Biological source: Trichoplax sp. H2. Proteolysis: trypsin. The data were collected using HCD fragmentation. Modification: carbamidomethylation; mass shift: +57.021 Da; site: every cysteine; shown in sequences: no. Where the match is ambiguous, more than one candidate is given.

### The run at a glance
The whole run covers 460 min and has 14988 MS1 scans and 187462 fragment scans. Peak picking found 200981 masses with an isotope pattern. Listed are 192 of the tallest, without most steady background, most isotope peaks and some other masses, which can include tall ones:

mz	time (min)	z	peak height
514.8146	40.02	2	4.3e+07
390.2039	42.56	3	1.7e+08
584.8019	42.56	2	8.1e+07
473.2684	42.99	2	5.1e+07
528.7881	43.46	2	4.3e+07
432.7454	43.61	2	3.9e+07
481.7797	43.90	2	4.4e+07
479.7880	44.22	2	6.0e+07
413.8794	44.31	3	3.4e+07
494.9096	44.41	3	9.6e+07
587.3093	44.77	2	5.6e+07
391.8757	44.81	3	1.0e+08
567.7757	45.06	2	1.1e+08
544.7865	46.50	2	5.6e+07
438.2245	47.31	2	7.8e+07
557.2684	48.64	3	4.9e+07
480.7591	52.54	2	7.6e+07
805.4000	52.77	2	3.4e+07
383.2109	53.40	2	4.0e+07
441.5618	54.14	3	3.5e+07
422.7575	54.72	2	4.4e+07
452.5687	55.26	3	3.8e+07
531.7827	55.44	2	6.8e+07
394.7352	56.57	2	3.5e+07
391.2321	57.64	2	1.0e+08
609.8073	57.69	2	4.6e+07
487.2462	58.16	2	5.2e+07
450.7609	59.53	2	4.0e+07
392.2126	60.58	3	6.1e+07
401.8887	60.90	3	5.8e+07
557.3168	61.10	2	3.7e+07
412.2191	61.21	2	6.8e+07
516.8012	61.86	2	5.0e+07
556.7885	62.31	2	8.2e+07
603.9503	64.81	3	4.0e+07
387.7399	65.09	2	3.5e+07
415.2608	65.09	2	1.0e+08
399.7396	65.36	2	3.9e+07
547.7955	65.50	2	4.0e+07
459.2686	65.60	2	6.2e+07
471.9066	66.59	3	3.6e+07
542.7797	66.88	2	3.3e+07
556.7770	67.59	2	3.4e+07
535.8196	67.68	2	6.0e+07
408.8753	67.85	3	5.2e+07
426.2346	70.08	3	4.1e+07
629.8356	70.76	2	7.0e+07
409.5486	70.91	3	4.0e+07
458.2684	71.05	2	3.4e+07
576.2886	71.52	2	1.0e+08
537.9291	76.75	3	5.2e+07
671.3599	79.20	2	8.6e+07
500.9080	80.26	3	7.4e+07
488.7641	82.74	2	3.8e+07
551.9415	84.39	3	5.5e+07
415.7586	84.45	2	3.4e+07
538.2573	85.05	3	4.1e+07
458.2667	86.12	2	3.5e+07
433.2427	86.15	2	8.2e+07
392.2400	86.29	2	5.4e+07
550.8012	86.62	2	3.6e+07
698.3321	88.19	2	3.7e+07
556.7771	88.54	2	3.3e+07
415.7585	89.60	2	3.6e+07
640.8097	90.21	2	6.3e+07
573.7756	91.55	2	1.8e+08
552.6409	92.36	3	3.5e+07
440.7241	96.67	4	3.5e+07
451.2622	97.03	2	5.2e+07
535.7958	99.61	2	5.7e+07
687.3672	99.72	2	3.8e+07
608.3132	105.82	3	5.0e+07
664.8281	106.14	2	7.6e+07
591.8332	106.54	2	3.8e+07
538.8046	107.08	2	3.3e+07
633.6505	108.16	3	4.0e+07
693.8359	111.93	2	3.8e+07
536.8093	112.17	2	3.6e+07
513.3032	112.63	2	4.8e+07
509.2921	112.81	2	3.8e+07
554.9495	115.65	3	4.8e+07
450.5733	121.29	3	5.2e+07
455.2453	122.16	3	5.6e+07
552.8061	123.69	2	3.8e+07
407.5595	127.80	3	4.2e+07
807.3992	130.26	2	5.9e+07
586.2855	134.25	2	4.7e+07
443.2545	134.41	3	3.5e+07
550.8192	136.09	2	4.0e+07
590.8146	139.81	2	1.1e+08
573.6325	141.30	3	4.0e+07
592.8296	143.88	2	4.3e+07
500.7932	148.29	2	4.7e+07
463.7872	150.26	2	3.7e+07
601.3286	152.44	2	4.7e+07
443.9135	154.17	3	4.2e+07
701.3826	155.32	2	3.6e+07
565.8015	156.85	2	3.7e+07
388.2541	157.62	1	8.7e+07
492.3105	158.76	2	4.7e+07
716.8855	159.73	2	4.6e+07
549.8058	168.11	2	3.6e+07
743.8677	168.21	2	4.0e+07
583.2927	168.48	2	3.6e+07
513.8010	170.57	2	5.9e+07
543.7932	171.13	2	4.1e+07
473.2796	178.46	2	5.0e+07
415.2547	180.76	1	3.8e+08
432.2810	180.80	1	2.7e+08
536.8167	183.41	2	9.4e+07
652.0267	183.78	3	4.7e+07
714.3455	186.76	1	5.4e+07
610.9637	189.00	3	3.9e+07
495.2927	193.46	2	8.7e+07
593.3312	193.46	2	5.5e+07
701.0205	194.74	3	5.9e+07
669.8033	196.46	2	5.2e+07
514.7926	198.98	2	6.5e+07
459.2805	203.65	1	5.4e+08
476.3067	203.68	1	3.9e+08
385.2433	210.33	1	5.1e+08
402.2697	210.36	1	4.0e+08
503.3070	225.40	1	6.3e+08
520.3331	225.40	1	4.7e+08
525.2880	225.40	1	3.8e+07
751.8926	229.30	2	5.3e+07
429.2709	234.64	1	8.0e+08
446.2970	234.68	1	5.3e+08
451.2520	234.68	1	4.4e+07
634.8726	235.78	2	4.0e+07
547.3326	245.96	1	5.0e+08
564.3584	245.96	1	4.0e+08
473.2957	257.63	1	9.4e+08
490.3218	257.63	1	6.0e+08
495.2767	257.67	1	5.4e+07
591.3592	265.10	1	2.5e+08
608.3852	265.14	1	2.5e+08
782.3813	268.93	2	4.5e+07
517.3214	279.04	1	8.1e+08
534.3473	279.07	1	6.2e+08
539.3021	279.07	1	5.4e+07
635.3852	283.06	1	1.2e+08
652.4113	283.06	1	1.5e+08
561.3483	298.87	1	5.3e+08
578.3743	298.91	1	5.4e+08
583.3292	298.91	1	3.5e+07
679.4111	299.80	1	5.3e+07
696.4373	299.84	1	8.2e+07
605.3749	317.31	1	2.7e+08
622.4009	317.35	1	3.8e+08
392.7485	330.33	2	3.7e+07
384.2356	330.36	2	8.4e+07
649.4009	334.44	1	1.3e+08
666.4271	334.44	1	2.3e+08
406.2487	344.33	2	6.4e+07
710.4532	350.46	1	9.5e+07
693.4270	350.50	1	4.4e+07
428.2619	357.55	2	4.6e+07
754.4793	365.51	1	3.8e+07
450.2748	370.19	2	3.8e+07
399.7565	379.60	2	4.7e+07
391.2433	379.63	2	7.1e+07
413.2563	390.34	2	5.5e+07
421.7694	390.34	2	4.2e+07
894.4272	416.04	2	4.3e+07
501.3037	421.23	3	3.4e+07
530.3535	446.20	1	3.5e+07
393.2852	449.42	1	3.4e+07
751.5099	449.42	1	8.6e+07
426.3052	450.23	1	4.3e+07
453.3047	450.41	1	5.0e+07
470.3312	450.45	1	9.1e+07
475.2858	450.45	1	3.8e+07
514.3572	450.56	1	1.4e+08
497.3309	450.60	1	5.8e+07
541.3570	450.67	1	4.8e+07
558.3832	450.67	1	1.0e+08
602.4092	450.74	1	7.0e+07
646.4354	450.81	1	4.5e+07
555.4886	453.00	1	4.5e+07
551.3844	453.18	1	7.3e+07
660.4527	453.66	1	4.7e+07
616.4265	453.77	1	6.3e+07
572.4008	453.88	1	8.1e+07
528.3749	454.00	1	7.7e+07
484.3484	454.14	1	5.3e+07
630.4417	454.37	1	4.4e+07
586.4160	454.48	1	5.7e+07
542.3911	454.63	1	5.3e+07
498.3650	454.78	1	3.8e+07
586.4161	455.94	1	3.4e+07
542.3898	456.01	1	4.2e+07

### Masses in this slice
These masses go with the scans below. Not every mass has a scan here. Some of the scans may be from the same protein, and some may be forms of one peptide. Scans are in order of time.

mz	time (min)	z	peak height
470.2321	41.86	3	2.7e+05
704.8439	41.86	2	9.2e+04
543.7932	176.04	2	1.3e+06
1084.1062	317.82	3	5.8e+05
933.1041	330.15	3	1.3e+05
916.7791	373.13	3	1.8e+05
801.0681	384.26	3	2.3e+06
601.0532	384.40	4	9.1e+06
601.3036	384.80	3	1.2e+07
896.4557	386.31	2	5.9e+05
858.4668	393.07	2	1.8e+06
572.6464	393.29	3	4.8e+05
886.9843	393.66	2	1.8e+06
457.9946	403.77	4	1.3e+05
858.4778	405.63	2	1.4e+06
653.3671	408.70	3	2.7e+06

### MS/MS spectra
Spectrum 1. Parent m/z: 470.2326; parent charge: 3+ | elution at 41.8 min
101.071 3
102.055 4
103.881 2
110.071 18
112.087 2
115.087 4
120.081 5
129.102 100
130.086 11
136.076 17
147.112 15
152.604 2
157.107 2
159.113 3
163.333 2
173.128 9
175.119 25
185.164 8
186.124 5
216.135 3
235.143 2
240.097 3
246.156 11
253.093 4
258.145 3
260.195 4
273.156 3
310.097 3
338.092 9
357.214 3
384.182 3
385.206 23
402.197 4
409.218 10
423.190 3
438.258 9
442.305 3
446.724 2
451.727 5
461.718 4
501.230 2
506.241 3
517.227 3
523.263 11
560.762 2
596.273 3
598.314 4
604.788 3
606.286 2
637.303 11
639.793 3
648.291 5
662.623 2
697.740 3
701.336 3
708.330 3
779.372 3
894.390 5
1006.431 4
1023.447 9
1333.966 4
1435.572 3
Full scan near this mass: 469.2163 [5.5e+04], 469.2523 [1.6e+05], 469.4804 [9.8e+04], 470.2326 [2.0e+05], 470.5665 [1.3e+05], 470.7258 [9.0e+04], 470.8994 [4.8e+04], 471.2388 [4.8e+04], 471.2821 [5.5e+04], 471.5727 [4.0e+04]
Marked peaks: 175.12 y1, 246.16 y2, 409.22 y3, 523.26 y4, 637.30 y5, 708.33 y6, 779.37 y7, 894.39 y8, 1023.45 y9, 604.79 y11(2+), 648.29 y12(2+), 258.15 b3, 701.34 b7, 157.11 y1-H2O, 506.24 y4-NH3, 1006.43 y9-NH3, 596.27 y11-NH3(2+), 639.79 y12-NH3(2+), 173.13 a2, 273.16 int SGK, 402.20 int SGKE, 102.06 Imm-E, 112.09 Imm-R-NH3, 136.08 Imm-Y
Call: ISGKEDAANNYAR [almost certain]

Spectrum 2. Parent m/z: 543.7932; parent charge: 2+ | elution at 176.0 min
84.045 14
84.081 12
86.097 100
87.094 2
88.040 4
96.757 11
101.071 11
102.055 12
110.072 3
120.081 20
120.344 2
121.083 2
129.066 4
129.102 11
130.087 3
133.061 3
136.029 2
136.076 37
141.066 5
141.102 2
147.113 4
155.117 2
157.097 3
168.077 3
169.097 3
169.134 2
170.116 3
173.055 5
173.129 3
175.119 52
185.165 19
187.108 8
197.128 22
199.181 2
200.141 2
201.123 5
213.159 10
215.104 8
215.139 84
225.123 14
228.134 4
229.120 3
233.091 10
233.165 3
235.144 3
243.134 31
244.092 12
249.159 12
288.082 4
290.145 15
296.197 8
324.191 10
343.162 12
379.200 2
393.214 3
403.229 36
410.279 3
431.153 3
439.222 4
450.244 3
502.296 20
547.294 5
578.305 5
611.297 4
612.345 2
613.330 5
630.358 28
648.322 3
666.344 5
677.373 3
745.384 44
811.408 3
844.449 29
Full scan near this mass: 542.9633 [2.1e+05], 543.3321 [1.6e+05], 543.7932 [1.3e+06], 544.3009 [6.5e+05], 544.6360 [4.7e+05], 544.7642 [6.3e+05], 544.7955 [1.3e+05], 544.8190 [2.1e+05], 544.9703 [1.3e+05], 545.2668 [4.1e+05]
Marked peaks: 175.12 y1, 290.15 y2, 403.23 y3, 502.30 y4, 630.36 y5, 745.38 y6, 844.45 y7, 243.13 b2, 612.35 y5-H2O, 613.33 y5-NH3, 225.12 b2-H2O, 324.19 b3-H2O, 439.22 b4-H2O, 666.34 b6-H2O, 102.06 a1, 215.14 a2, 185.17 int LV-CO, 187.11 int VD-CO, 200.14 int QV-CO, 201.12 int LD-CO, 213.16 int LV, 215.10 int VD, 228.13 int QV, 229.12 int LD, 244.09 int DQ, 343.16 int VDQ, 84.05 Imm-E-H2O, 86.10 Imm-L/I, 88.04 Imm-D, 101.07 Imm-Q
Call: ELVDQVLDR [almost certain]

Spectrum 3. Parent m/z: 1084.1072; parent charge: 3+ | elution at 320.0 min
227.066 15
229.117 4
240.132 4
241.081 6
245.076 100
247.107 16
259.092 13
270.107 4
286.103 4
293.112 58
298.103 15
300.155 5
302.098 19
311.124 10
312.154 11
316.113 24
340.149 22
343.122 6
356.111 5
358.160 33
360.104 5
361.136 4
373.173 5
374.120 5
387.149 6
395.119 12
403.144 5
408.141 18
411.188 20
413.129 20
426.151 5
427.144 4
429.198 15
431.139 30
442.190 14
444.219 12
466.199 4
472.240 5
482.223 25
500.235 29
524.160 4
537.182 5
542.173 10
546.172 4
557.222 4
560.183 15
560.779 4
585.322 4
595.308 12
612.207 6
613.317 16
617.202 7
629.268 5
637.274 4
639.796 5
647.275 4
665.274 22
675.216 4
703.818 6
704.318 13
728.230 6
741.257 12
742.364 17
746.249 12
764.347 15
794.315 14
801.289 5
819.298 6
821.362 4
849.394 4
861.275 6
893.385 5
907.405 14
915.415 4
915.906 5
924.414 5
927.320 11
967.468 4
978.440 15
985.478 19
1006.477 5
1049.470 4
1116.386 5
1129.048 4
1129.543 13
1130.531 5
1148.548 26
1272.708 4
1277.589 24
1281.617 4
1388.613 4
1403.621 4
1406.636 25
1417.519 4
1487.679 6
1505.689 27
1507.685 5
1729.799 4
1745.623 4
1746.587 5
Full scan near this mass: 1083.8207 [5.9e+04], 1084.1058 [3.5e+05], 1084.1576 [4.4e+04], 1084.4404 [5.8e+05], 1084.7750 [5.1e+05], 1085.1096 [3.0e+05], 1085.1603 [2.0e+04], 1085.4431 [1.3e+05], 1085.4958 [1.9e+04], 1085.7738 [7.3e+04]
Marked peaks: 311.12 y2, 426.15 y3, 612.21 y5, 741.26 y6, 927.32 y8, 1745.62 y16, 245.08 b2, 358.16 b3, 429.20 b4, 500.24 b5, 613.32 b6, 742.36 b7, 985.48 b9, 1148.55 b10, 1277.59 b11, 1406.64 b12, 703.82 b12(2+), 1505.69 b13, 293.11 y2-H2O, 408.14 y3-H2O, 537.18 y4-H2O, 227.07 b2-H2O, 340.15 b3-H2O, 411.19 b4-H2O, 482.22 b5-H2O, 595.31 b6-H2O, 967.47 b9-H2O, 1130.53 b10-H2O, 1388.61 b12-H2O, 1487.68 b13-H2O, 924.41 b17-H2O(2+), 472.24 a5, 585.32 a6, 229.12 int DL, 241.08 int EE-H2O, 259.09 int EE, 298.10 int EGE-H2O, 300.16 int DLA, 302.10 int DEG, 316.11 int EGE, 356.11 int EDE-H2O, 360.10 int DDE, 361.14 int GTDS, 373.17 int EKD, 374.12 int EDE, 431.14 int DEGE
Call: EDLAALEKDYEEVGTDSVDDEGEEGEDEY [almost certain]

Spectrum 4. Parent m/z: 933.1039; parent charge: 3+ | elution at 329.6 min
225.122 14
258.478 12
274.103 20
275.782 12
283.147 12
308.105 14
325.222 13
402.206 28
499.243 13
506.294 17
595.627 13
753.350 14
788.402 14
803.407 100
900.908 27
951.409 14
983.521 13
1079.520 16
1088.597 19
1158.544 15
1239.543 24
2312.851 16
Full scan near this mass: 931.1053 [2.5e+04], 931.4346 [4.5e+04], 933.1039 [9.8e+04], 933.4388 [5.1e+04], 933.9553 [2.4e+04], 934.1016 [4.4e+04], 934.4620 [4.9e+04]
Marked peaks: 803.41 y7, 402.21 y7(2+), 1079.52 y9, 1239.54 y10, 1158.54 b10, 308.11 int CF
Call: AYHEQLTVSEITNACFEPANQM[Oxidation]VK via the M+1 peak [about even]

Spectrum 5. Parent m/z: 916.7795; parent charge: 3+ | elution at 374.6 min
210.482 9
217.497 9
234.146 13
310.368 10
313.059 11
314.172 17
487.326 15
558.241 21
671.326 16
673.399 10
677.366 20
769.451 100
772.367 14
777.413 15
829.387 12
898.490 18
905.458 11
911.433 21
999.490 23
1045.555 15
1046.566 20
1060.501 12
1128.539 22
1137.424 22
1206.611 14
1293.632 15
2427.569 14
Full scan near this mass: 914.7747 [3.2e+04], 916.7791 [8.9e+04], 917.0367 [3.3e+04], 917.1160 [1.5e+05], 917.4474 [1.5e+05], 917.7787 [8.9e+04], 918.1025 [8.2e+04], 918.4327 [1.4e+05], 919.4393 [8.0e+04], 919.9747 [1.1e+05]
Marked peaks: 487.33 y4, 769.45 y7, 898.49 y8, 1045.56 y9, 829.39 b7, 999.49 b9, 1128.54 b10, 772.37 b14(2+), 911.43 b8-NH3, 314.17 int AEI
Call: AYHEQLSVAEITNSCFEPANQLVK [highly likely]

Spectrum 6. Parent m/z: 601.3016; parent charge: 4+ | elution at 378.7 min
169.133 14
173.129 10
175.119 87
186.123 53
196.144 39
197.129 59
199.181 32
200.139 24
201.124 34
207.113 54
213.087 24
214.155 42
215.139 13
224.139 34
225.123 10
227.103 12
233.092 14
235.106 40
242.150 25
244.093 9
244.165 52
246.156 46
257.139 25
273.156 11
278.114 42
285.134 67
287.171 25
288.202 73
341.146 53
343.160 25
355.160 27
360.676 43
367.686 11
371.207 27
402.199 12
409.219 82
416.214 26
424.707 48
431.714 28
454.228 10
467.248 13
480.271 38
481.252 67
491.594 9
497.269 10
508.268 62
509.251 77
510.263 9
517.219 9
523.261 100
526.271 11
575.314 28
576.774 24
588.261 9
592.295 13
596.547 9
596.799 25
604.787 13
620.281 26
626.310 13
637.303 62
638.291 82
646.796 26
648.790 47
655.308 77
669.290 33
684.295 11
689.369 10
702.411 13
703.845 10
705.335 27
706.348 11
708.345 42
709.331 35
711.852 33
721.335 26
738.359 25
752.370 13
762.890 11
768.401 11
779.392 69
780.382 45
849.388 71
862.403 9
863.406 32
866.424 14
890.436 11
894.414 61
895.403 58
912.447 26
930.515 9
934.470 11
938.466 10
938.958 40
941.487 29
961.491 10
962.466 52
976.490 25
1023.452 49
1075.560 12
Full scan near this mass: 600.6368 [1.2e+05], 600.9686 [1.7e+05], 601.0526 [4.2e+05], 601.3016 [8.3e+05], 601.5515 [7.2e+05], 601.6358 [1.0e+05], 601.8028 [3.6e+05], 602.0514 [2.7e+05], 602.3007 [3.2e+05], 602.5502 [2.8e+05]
Marked peaks: 175.12 y1, 246.16 y2, 409.22 y3, 523.26 y4, 637.30 y5, 708.35 y6, 779.39 y7, 894.41 y8, 1023.45 y9, 604.79 y11(2+), 655.31 y12(2+), 711.85 y13(2+), 768.40 y14(2+), 938.47 y17(2+), 242.15 b2, 526.27 b4, 738.36 b6, 866.42 b7, 620.28 y5-NH3, 646.80 y12-NH3(2+), 224.14 b2-H2O, 225.12 b2-NH3, 371.21 b3-H2O, 508.27 b4-H2O, 509.25 b4-NH3, 721.34 b6-NH3, 360.68 b6-H2O(2+), 849.39 b7-NH3, 424.71 b7-H2O(2+), 961.49 b8-H2O, 962.47 b8-NH3, 481.25 b8-H2O(2+), 1075.56 b9-NH3, 214.16 a2, 596.55 p-H2O(4+), 596.80 p-NH3(4+), 186.12 int GK, 197.13 int IT-H2O, 207.11 int YA-CO, 213.09 int PD, 215.14 int IT, 235.11 int YA, 244.09 int DQ, 257.14 int FH-CO, 278.11 int NY, 285.13 int FH, 287.17 int TGK, 341.15 int PDQ, 416.21 int TGKE, 454.23 int PDQL
Call: QLFHPDQLITGKEDAANNYAR via the M+1 peak [highly likely]

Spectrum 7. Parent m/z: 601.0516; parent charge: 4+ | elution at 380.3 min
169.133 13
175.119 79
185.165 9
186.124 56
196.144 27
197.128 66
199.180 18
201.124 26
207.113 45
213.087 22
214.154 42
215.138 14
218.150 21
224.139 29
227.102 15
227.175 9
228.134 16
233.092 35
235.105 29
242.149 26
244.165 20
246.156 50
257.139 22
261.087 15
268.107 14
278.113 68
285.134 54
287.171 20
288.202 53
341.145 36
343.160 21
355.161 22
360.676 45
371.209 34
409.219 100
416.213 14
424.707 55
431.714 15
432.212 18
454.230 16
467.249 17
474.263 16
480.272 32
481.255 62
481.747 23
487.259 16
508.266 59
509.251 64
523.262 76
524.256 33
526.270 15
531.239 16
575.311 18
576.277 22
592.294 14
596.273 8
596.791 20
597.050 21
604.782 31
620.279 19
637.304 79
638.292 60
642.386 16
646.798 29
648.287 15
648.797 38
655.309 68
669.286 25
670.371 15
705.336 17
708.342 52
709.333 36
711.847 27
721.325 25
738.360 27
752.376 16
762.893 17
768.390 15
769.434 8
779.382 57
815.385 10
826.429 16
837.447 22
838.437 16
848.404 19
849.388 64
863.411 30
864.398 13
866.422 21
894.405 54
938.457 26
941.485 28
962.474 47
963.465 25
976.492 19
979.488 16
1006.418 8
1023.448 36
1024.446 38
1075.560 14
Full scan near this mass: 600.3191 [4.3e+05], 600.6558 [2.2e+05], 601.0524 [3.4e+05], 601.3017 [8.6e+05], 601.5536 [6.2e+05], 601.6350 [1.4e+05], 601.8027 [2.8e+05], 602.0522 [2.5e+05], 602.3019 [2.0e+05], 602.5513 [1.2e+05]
Marked peaks: 175.12 y1, 246.16 y2, 409.22 y3, 523.26 y4, 637.30 y5, 708.34 y6, 779.38 y7, 894.41 y8, 1023.45 y9, 576.28 y10(2+), 604.78 y11(2+), 655.31 y12(2+), 711.85 y13(2+), 768.39 y14(2+), 938.46 y17(2+), 242.15 b2, 526.27 b4, 738.36 b6, 866.42 b7, 979.49 b8, 620.28 y5-NH3, 1006.42 y9-NH3, 596.27 y11-NH3(2+), 646.80 y12-NH3(2+), 224.14 b2-H2O, 371.21 b3-H2O, 508.27 b4-H2O, 509.25 b4-NH3, 721.33 b6-NH3, 360.68 b6-H2O(2+), 848.40 b7-H2O, 849.39 b7-NH3, 424.71 b7-H2O(2+), 962.47 b8-NH3, 481.26 b8-H2O(2+), 481.75 b8-NH3(2+), 1075.56 b9-NH3, 838.44 b15-H2O(2+), 214.15 a2, 596.79 p-NH3(4+), 186.12 int GK, 197.13 int IT-H2O, 199.18 int LI-CO, 213.09 int PD, 215.14 int IT, 227.18 int LI, 257.14 int FH-CO, 278.11 int NY, 285.13 int FH, 287.17 int TGK, 341.15 int PDQ, 416.21 int TGKE, 454.23 int PDQL, 1024.45 y9+i
Call: QLFHPDQLITGKEDAANNYAR [almost certain]

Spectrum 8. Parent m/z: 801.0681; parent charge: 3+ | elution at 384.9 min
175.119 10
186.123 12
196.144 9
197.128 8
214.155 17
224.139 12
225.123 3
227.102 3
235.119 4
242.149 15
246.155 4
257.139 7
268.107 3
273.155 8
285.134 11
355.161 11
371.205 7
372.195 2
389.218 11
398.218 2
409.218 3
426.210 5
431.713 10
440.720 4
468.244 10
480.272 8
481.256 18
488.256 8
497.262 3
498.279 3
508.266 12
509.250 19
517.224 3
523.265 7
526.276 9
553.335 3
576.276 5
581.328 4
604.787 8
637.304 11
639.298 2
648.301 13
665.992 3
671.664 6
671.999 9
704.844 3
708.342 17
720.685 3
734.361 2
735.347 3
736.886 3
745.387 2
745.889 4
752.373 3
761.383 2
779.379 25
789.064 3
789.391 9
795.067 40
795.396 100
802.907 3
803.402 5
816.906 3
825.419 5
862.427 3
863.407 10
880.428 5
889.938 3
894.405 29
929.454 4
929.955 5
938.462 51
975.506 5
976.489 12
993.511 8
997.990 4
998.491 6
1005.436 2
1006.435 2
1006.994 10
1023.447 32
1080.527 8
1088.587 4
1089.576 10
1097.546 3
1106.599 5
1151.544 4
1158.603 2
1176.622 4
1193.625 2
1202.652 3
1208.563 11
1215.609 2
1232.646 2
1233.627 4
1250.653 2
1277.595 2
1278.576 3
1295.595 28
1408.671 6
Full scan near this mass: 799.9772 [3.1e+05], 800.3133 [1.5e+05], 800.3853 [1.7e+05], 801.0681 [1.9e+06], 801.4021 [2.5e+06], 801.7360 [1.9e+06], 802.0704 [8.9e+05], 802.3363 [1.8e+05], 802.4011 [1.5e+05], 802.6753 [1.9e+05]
Compared with scan 1, the neutral mass is about 992.51 Da heavier. Shared peaks include that scan's y4, y5, y6, y7, y8, y9, y11(2+) and y12(2+). Shifted by that mass: scan 1's b3 to 1250.65 (b11 here).
Marked peaks: 175.12 y1, 246.16 y2, 409.22 y3, 523.27 y4, 637.30 y5, 708.34 y6, 779.38 y7, 894.41 y8, 1023.45 y9, 1151.54 y10, 576.28 y10(2+), 1208.56 y11, 604.79 y11(2+), 1295.60 y12, 648.30 y12(2+), 1408.67 y13, 704.84 y13(2+), 761.38 y14(2+), 825.42 y15(2+), 889.94 y16(2+), 938.46 y17(2+), 1006.99 y18(2+), 671.66 y18(3+), 1080.53 y19(2+), 720.69 y19(3+), 242.15 b2, 389.22 b3, 526.28 b4, 752.37 b6, 880.43 b7, 440.72 b7(2+), 993.51 b8, 497.26 b8(2+), 1106.60 b9, 1193.63 b10, 1250.65 b11, 1005.44 y9-H2O, 1277.60 y12-H2O, 1278.58 y12-NH3, 639.30 y12-H2O(2+), 816.91 y15-NH3(2+), 929.45 y17-H2O(2+), 929.96 y17-NH3(2+), 997.99 y18-H2O(2+), 224.14 b2-H2O, 225.12 b2-NH3, 371.21 b3-H2O, 372.20 b3-NH3, 508.27 b4-H2O, 509.25 b4-NH3, 734.36 b6-H2O, 735.35 b6-NH3, 862.43 b7-H2O, 863.41 b7-NH3, 431.71 b7-H2O(2+), 975.51 b8-H2O, 976.49 b8-NH3, 488.26 b8-H2O(2+), 1088.59 b9-H2O, 1089.58 b9-NH3, 1232.65 b11-H2O, 1233.63 b11-NH3, 745.39 b13-H2O(2+), 745.89 b13-NH3(2+), 802.91 b14-H2O(2+), 803.40 b14-NH3(2+), 214.16 a2, 498.28 a4, 795.07 p-H2O(3+), 795.40 p-NH3(3+), 186.12 int GK, 227.10 int PE, 235.12 int HP, 257.14 int FH-CO, 273.16 int SGK, 285.13 int FH, 355.16 int PEQ, 398.22 int LFH, 468.24 int PEQL, 581.33 int PEQLI, 672.00 y18(3+)+i, 998.49 y18-H2O(2+)+i, 1006.44 y9-H2O+i
Call: QLFHPEQLISGKEDAANNYAR [almost certain]

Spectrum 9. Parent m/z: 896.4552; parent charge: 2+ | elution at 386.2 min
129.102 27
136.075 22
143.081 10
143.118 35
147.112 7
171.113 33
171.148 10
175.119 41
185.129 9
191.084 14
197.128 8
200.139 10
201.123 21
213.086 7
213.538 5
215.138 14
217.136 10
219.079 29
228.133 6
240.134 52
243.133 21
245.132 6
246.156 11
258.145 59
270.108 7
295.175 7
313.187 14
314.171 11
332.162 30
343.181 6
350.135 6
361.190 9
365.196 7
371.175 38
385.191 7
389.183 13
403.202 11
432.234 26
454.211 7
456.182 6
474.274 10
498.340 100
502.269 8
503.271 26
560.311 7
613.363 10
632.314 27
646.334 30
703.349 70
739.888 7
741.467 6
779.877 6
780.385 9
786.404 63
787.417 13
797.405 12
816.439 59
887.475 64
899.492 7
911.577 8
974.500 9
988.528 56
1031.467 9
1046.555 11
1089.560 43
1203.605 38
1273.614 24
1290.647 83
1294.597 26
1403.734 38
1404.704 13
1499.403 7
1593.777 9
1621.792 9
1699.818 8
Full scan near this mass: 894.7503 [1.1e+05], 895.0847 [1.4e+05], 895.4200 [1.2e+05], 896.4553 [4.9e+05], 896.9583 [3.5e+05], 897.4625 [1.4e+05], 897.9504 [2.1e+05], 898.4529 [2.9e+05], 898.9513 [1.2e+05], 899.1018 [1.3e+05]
Marked peaks: 175.12 y1, 246.16 y2, 432.23 y3, 503.27 y4, 632.31 y5, 816.44 y7, 887.48 y8, 988.53 y9, 1203.61 y11, 1290.65 y12, 1403.73 y13, 1621.79 y15, 171.11 b2, 258.15 b3, 389.18 b4, 502.27 b5, 703.35 b7, 1089.56 b11, 1273.61 y12-NH3, 240.13 b3-H2O, 371.18 b4-H2O, 143.12 a2, 361.19 a4, 474.27 a5, 185.13 int AI, 191.08 int SM-CO, 201.12 int LS, 217.14 int ML-CO, 219.08 int SM, 245.13 int ML, 314.17 int IAE, 332.16 int SML
Call: AVSMLSNTTAIAEAWAR [almost certain]

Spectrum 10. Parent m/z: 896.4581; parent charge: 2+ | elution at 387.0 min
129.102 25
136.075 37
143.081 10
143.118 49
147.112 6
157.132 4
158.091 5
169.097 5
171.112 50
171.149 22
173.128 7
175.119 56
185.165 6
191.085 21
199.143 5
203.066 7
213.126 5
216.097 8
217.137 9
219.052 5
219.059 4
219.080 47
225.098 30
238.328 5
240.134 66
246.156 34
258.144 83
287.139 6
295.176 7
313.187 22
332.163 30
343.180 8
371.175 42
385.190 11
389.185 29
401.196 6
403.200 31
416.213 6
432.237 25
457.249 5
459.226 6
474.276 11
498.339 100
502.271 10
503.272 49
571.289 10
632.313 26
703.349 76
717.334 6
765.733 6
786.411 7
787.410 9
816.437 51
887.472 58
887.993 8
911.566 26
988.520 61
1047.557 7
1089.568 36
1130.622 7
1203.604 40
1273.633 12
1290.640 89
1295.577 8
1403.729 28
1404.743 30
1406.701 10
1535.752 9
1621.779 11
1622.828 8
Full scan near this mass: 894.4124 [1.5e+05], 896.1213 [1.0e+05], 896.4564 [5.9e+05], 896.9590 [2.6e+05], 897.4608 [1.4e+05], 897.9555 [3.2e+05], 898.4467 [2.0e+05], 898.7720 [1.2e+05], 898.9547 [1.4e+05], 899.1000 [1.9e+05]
Same precursor as scan 9. The peaks in common include scan 9's y4, y5, y7, y8, y9, y11, y12 and y13.
Marked peaks: 175.12 y1, 246.16 y2, 432.24 y3, 503.27 y4, 632.31 y5, 816.44 y7, 887.47 y8, 988.52 y9, 1203.60 y11, 1290.64 y12, 1403.73 y13, 171.11 b2, 258.14 b3, 389.19 b4, 502.27 b5, 703.35 b7, 1089.57 b11, 158.09 y1-NH3, 240.13 b3-H2O, 371.18 b4-H2O, 571.29 b6-H2O, 143.12 a2, 474.28 a5, 191.09 int SM-CO, 216.10 int NT, 219.08 int SM, 332.16 int SML, 416.21 int LSNT, 1404.74 y13+i
Call: AVSMLSNTTAIAEAWAR [almost certain]

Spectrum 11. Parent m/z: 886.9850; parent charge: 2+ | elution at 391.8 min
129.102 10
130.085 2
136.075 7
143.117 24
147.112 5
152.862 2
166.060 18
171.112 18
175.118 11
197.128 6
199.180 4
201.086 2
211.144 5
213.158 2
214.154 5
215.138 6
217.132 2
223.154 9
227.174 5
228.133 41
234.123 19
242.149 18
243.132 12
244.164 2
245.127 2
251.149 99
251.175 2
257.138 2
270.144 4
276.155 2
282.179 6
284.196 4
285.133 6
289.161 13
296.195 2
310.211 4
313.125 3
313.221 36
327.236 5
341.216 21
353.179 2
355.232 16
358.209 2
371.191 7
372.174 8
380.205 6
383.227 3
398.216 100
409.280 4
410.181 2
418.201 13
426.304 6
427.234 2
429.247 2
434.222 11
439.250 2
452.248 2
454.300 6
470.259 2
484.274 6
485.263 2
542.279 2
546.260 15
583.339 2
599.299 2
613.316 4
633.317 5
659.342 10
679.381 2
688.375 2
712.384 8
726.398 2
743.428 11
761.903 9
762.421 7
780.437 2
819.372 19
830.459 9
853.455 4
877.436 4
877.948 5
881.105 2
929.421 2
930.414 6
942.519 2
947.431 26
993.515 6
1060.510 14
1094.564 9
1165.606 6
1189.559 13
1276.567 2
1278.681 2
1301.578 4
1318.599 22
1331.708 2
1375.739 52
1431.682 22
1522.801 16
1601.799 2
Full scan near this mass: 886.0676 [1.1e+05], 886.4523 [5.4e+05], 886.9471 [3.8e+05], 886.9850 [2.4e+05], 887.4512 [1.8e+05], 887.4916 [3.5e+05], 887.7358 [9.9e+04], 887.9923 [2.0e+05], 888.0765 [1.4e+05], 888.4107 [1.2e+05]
Marked peaks: 147.11 y1, 276.16 y2, 434.22 y4, 743.43 y7, 830.46 y8, 993.52 y9, 1094.56 y10, 1165.61 y11, 1278.68 y12, 1375.74 y13, 688.38 y13(2+), 1522.80 y14, 761.90 y14(2+), 251.15 b2, 398.22 b3, 679.38 b6, 780.44 b7, 129.10 y1-H2O, 130.09 y1-NH3, 726.40 y7-NH3, 380.21 b3-H2O, 762.42 b7-H2O, 223.15 a2, 282.18 int PLA, 310.21 int PVI, 358.21 int FPL, 383.23 int PLAT, 429.25 int FPLA, 633.32 int PLATYS, 136.08 Imm-Y
Call: IHFPLATYSPVISAEK [almost certain]
Apparently also in the isolation window: VAGILEEIQCLQENR [z=2] - 171.11 b2, 175.12 y1, 228.13 b3, 289.16 y2, 341.22 b4, 418.20 y3, 454.30 b5, 546.26 y4, 583.34 b6, 659.34 y5, 712.38 b7, 819.37 y6, 947.43 y7, 1060.51 y8, 1189.56 y9, 1318.60 y10, 1431.68 y11

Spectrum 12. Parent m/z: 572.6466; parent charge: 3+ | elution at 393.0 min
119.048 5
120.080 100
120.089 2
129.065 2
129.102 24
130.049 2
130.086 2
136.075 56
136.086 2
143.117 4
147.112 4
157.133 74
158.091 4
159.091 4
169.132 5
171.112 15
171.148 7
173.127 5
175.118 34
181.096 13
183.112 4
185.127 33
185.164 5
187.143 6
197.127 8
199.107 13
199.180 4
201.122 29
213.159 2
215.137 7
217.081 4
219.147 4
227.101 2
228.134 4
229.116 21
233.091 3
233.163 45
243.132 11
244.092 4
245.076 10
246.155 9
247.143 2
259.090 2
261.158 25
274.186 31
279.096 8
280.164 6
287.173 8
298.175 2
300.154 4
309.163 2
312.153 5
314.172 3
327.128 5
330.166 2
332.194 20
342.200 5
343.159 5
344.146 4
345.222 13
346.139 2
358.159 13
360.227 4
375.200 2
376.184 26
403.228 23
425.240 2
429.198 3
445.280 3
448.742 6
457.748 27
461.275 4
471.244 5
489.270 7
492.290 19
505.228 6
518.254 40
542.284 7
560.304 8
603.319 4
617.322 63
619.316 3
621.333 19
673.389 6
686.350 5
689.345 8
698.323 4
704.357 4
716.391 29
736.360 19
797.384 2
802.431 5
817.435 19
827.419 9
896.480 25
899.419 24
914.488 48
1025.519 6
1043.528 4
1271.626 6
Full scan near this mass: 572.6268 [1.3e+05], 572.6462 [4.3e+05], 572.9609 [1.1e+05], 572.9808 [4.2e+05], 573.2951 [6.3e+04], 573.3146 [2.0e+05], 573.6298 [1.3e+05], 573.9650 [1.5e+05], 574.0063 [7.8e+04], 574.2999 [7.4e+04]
Marked peaks: 175.12 y1, 274.19 y2, 403.23 y3, 518.25 y4, 617.32 y5, 309.16 y5(2+), 716.39 y6, 817.44 y7, 914.49 y8, 457.75 y8(2+), 1043.53 y9, 185.13 b2, 332.19 b3, 445.28 b4, 560.30 b5, 673.39 b6, 802.43 b7, 158.09 y1-NH3, 896.48 y8-H2O, 448.74 y8-H2O(2+), 1025.52 y9-H2O, 157.13 a2, 171.11 int PT-CO, 173.13 int TV-CO, 181.10 int PT-H2O, 183.11 int TV-H2O, 199.11 int PT, 201.12 int TV, 215.14 int LE-CO, 217.08 int DE-CO, 227.10 int EP, 229.12 int ID, 233.16 int LF-CO, 243.13 int LE, 245.08 int DE, 261.16 int LF, 280.16 int PTV-H2O, 298.18 int PTV, 314.17 int VVD, 342.20 int IDL, 344.15 int VDE, 358.16 int DLE, 376.18 int FID, 471.24 int IDLE, 489.27 int LFID, 120.08 Imm-F
Call: ALFIDLEPTVVDEVR [almost certain]

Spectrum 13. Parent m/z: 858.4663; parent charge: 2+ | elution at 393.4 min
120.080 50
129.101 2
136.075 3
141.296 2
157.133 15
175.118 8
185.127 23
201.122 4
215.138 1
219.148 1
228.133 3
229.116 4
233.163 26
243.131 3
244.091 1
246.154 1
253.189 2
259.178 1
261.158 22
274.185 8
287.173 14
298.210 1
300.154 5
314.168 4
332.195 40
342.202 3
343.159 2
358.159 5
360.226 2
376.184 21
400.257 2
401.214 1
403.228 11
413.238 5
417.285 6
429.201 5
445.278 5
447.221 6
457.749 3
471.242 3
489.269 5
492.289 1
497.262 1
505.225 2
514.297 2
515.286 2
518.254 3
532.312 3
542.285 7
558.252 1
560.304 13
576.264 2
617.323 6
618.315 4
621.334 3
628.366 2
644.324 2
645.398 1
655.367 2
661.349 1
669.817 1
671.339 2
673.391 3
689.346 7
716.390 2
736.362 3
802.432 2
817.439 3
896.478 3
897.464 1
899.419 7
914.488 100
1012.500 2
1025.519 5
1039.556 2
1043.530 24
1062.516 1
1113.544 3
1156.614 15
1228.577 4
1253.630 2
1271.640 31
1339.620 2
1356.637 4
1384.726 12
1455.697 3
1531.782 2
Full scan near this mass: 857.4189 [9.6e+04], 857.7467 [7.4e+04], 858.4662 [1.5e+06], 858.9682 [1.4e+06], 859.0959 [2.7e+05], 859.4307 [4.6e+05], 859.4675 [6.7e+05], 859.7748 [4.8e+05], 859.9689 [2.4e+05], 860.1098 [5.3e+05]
The same neutral mass as scan 12, in a different charge state and at about the same time. Shared peaks include that scan's y3, y4, y5, y6, y7, y8, y8(2+) and y9.
Marked peaks: 175.12 y1, 274.19 y2, 403.23 y3, 518.25 y4, 617.32 y5, 716.39 y6, 817.44 y7, 914.49 y8, 457.75 y8(2+), 1043.53 y9, 1156.61 y10, 1271.64 y11, 1384.73 y12, 1531.78 y13, 185.13 b2, 332.20 b3, 445.28 b4, 560.30 b5, 673.39 b6, 802.43 b7, 896.48 y8-H2O, 897.46 y8-NH3, 1025.52 y9-H2O, 1253.63 y11-H2O, 157.13 a2, 417.29 a4, 532.31 a5, 201.12 int TV, 215.14 int LE-CO, 229.12 int ID, 233.16 int LF-CO, 243.13 int LE, 261.16 int LF, 314.17 int VVD, 342.20 int IDL, 358.16 int DLE, 376.18 int FID, 471.24 int IDLE, 489.27 int LFID, 120.08 Imm-F
Call: ALFIDLEPTVVDEVR [almost certain]

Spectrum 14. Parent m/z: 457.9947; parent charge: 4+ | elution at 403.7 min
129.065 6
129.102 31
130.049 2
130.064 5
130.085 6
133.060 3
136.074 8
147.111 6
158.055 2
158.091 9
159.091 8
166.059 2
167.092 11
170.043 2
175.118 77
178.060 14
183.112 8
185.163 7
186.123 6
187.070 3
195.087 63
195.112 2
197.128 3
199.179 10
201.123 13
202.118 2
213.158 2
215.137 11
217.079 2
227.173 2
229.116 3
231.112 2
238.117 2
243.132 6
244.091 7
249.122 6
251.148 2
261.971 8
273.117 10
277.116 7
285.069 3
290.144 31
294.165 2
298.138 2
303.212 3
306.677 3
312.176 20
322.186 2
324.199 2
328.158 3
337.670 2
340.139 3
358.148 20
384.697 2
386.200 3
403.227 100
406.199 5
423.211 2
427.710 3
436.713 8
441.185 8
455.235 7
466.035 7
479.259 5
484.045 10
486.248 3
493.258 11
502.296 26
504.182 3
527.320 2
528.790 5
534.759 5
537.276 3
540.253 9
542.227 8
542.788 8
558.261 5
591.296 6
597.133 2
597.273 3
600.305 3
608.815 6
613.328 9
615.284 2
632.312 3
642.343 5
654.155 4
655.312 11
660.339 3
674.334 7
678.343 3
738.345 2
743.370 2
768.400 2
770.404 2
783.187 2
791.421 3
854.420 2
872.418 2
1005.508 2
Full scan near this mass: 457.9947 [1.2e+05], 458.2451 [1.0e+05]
Against scan 2, this peptide measures about 742.38 Da heavier. Recurring here: that scan's y1, y2, y3 and y4.
Marked peaks: 175.12 y1, 290.14 y2, 403.23 y3, 202.12 y3(2+), 502.30 y4, 195.09 b2, 358.15 b3, 558.26 b5, 615.28 b6, 743.37 b7, 872.42 b8, 436.71 b8(2+), 493.26 b9(2+), 542.79 b10(2+), 600.31 b11(2+), 770.40 b14(2+), 158.09 y1-NH3, 273.12 y2-NH3, 386.20 y3-NH3, 613.33 y5-NH3, 306.68 y5-H2O(2+), 340.14 b3-H2O, 441.19 b4-H2O, 540.25 b5-H2O, 597.27 b6-H2O, 854.42 b8-H2O, 427.71 b8-H2O(2+), 591.30 b11-H2O(2+), 167.09 a2, 183.11 int TV-H2O, 185.16 int LV-CO, 186.12 int GK, 201.12 int TV, 213.16 int LV, 215.14 int EL-CO, 229.12 int LD, 243.13 int EL, 244.09 int DQ, 136.07 Imm-Y
Call: GHYTVGKELVDQVLDR [almost certain]

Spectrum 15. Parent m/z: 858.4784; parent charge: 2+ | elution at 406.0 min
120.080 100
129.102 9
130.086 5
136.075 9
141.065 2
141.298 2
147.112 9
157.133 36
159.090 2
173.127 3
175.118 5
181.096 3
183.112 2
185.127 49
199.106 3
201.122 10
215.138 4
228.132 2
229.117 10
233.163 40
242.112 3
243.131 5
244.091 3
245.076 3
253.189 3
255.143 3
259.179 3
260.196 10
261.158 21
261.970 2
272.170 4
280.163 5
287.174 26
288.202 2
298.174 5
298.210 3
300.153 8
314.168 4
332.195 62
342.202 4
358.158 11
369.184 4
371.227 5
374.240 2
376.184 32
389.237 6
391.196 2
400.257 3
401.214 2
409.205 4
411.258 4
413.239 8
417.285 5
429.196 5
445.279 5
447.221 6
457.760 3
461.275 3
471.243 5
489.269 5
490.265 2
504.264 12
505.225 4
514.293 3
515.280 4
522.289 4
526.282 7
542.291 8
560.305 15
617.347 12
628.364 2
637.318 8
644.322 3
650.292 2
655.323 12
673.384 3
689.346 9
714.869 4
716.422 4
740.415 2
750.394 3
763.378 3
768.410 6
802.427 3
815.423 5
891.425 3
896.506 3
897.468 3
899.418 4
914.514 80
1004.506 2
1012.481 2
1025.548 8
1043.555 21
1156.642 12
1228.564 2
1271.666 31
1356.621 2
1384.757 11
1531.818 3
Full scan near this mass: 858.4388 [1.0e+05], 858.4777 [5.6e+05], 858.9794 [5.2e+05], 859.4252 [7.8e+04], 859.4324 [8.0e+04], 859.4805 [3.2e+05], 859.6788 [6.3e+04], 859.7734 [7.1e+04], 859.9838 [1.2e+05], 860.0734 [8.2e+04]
Marked peaks: 147.11 y1, 260.20 y2, 389.24 y3, 504.26 y4, 617.35 y5, 914.51 y8, 457.76 y8(2+), 1043.56 y9, 1156.64 y10, 1271.67 y11, 1384.76 y12, 1531.82 y13, 185.13 b2, 332.20 b3, 445.28 b4, 560.31 b5, 673.38 b6, 802.43 b7, 129.10 y1-H2O, 130.09 y1-NH3, 371.23 y3-H2O, 896.51 y8-H2O, 1025.55 y9-H2O, 542.29 b5-H2O, 157.13 a2, 417.29 a4, 173.13 int TV-CO, 181.10 int PT-H2O, 183.11 int TV-H2O, 199.11 int PT, 201.12 int TV, 215.14 int LE-CO, 229.12 int ID, 233.16 int LF-CO, 243.13 int LE, 245.08 int DE, 261.16 int LF, 280.16 int PTV-H2O, 298.17 int PTV, 342.20 int IDL, 358.16 int DLE, 374.24 int LFI, 376.18 int FID, 411.26 int PTVI, 471.24 int IDLE, 489.27 int LFID, 526.28 int PTVID, 655.32 int PTVIDE, 120.08 Imm-F
Call: ALFIDLEPTVIDEIK [almost certain]

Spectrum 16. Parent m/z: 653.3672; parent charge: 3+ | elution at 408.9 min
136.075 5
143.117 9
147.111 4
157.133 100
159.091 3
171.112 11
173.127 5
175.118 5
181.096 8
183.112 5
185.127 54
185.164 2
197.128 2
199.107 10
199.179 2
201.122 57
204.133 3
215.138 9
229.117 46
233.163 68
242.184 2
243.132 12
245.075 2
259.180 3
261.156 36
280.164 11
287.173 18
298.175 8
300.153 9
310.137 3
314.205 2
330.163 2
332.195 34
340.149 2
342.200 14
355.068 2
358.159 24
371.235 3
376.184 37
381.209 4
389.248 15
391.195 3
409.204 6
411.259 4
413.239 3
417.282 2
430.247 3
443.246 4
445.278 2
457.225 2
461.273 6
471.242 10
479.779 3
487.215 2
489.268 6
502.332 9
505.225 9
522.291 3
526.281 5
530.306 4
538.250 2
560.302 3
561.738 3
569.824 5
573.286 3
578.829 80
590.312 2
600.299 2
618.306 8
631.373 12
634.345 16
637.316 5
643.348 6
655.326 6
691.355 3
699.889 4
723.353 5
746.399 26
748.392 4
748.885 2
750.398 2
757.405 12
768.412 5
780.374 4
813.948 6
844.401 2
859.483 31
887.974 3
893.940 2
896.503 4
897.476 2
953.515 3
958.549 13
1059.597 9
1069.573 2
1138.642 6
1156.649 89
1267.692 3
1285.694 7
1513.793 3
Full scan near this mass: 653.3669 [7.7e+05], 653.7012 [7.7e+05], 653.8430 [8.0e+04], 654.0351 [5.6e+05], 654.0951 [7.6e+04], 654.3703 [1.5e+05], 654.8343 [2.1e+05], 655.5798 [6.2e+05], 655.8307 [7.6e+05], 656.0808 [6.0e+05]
Relative to scan 15, the neutral mass is about 242.14 Da heavier. Recurring here: scan 15's b2, b3, b4, b5 and y1. Moved by the same mass: that scan's y2 to 502.33 (y5 here), y3 to 631.37 (y6 here), y4 to 746.40 (y7 here), y5 to 859.48 (y8 here), y8 to 1156.65 (y11 here).
Marked peaks: 147.11 y1, 204.13 y2, 261.16 y3, 389.25 y4, 502.33 y5, 631.37 y6, 746.40 y7, 859.48 y8, 430.25 y8(2+), 958.55 y9, 479.78 y9(2+), 1059.60 y10, 530.31 y10(2+), 1156.65 y11, 578.83 y11(2+), 1285.69 y12, 643.35 y12(2+), 699.89 y13(2+), 1513.79 y14, 757.41 y14(2+), 813.95 y15(2+), 185.13 b2, 332.20 b3, 445.28 b4, 560.30 b5, 371.24 y4-H2O, 1138.64 y11-H2O, 569.82 y11-H2O(2+), 634.35 y12-H2O(2+), 748.39 y14-H2O(2+), 748.89 y14-NH3(2+), 897.48 b17-H2O(2+), 157.13 a2, 417.28 a4, 171.11 int PT-CO, 173.13 int TV-CO, 181.10 int PT-H2O, 183.11 int TV-H2O, 199.11 int PT, 201.12 int TV, 215.14 int LE-CO, 229.12 int ID, 242.18 int IK, 243.13 int LE, 245.08 int DE, 280.16 int PTV-H2O, 298.18 int PTV, 314.21 int TVI, 340.15 int DLE-H2O, 342.20 int IDL, 358.16 int DLE, 376.18 int FID, 411.26 int PTVI, 457.23 int VIDE, 471.24 int IDLE, 489.27 int LFID, 526.28 int PTVID, 655.33 int PTVIDE
Call: ALFIDLEPTVIDEIKGGK [almost certain]

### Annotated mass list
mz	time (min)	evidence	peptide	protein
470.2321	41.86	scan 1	ISGKEDAANNYAR	Tubulin alpha chain (B3RTC1)
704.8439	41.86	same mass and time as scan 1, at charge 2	ISGKEDAANNYAR	Tubulin alpha chain (B3RTC1)
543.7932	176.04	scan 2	ELVDQVLDR	Tubulin alpha chain (B3RTC1)
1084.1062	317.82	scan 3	EDLAALEKDYEEVGTDSVDDEGEEGEDEY	Tubulin alpha chain (B3RTC1)
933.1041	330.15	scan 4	AYHEQLTVSEITNACFEPANQM[Oxidation]VK via the M+1 peak (uncertain)	Tubulin alpha chain (B3RTC1), if the peptide is right
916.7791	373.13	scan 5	AYHEQLSVAEITNSCFEPANQLVK	a variant or close relative of Tubulin alpha chain (B3RTC1)
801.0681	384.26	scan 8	QLFHPEQLISGKEDAANNYAR	Tubulin alpha chain (B3RTC1)
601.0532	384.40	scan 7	QLFHPDQLITGKEDAANNYAR	a variant or close relative of Tubulin alpha chain (B3RTC1)
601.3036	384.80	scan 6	QLFHPDQLITGKEDAANNYAR via the M+1 peak	a variant or close relative of Tubulin alpha chain (B3RTC1)
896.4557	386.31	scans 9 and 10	AVSMLSNTTAIAEAWAR	a variant or close relative of Tubulin alpha chain (B3RTC1)
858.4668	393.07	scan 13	ALFIDLEPTVVDEVR	a variant or close relative of Tubulin alpha chain (B3RTC1)
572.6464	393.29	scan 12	ALFIDLEPTVVDEVR	a variant or close relative of Tubulin alpha chain (B3RTC1)
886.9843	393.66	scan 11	IHFPLATYSPVISAEK	Tubulin alpha chain (B3RTC1)
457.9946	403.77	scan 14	GHYTVGKELVDQVLDR	Tubulin alpha chain (B3RTC1)
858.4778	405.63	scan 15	ALFIDLEPTVIDEIK	a variant or close relative of Tubulin alpha chain (B3RTC1)
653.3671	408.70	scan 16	ALFIDLEPTVIDEIKGGK	a variant or close relative of Tubulin alpha chain (B3RTC1)

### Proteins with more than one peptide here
- Scans 1, 2, 3, 5, 6, 7, 8, 9, 10, 11, 12, 13, 14, 15 and 16: 12 peptides of Tubulin alpha chain (TRIADDRAFT_54910, B3RTC1, Trichoplax adhaerens) or of its close relatives. Scan 4 may belong here too.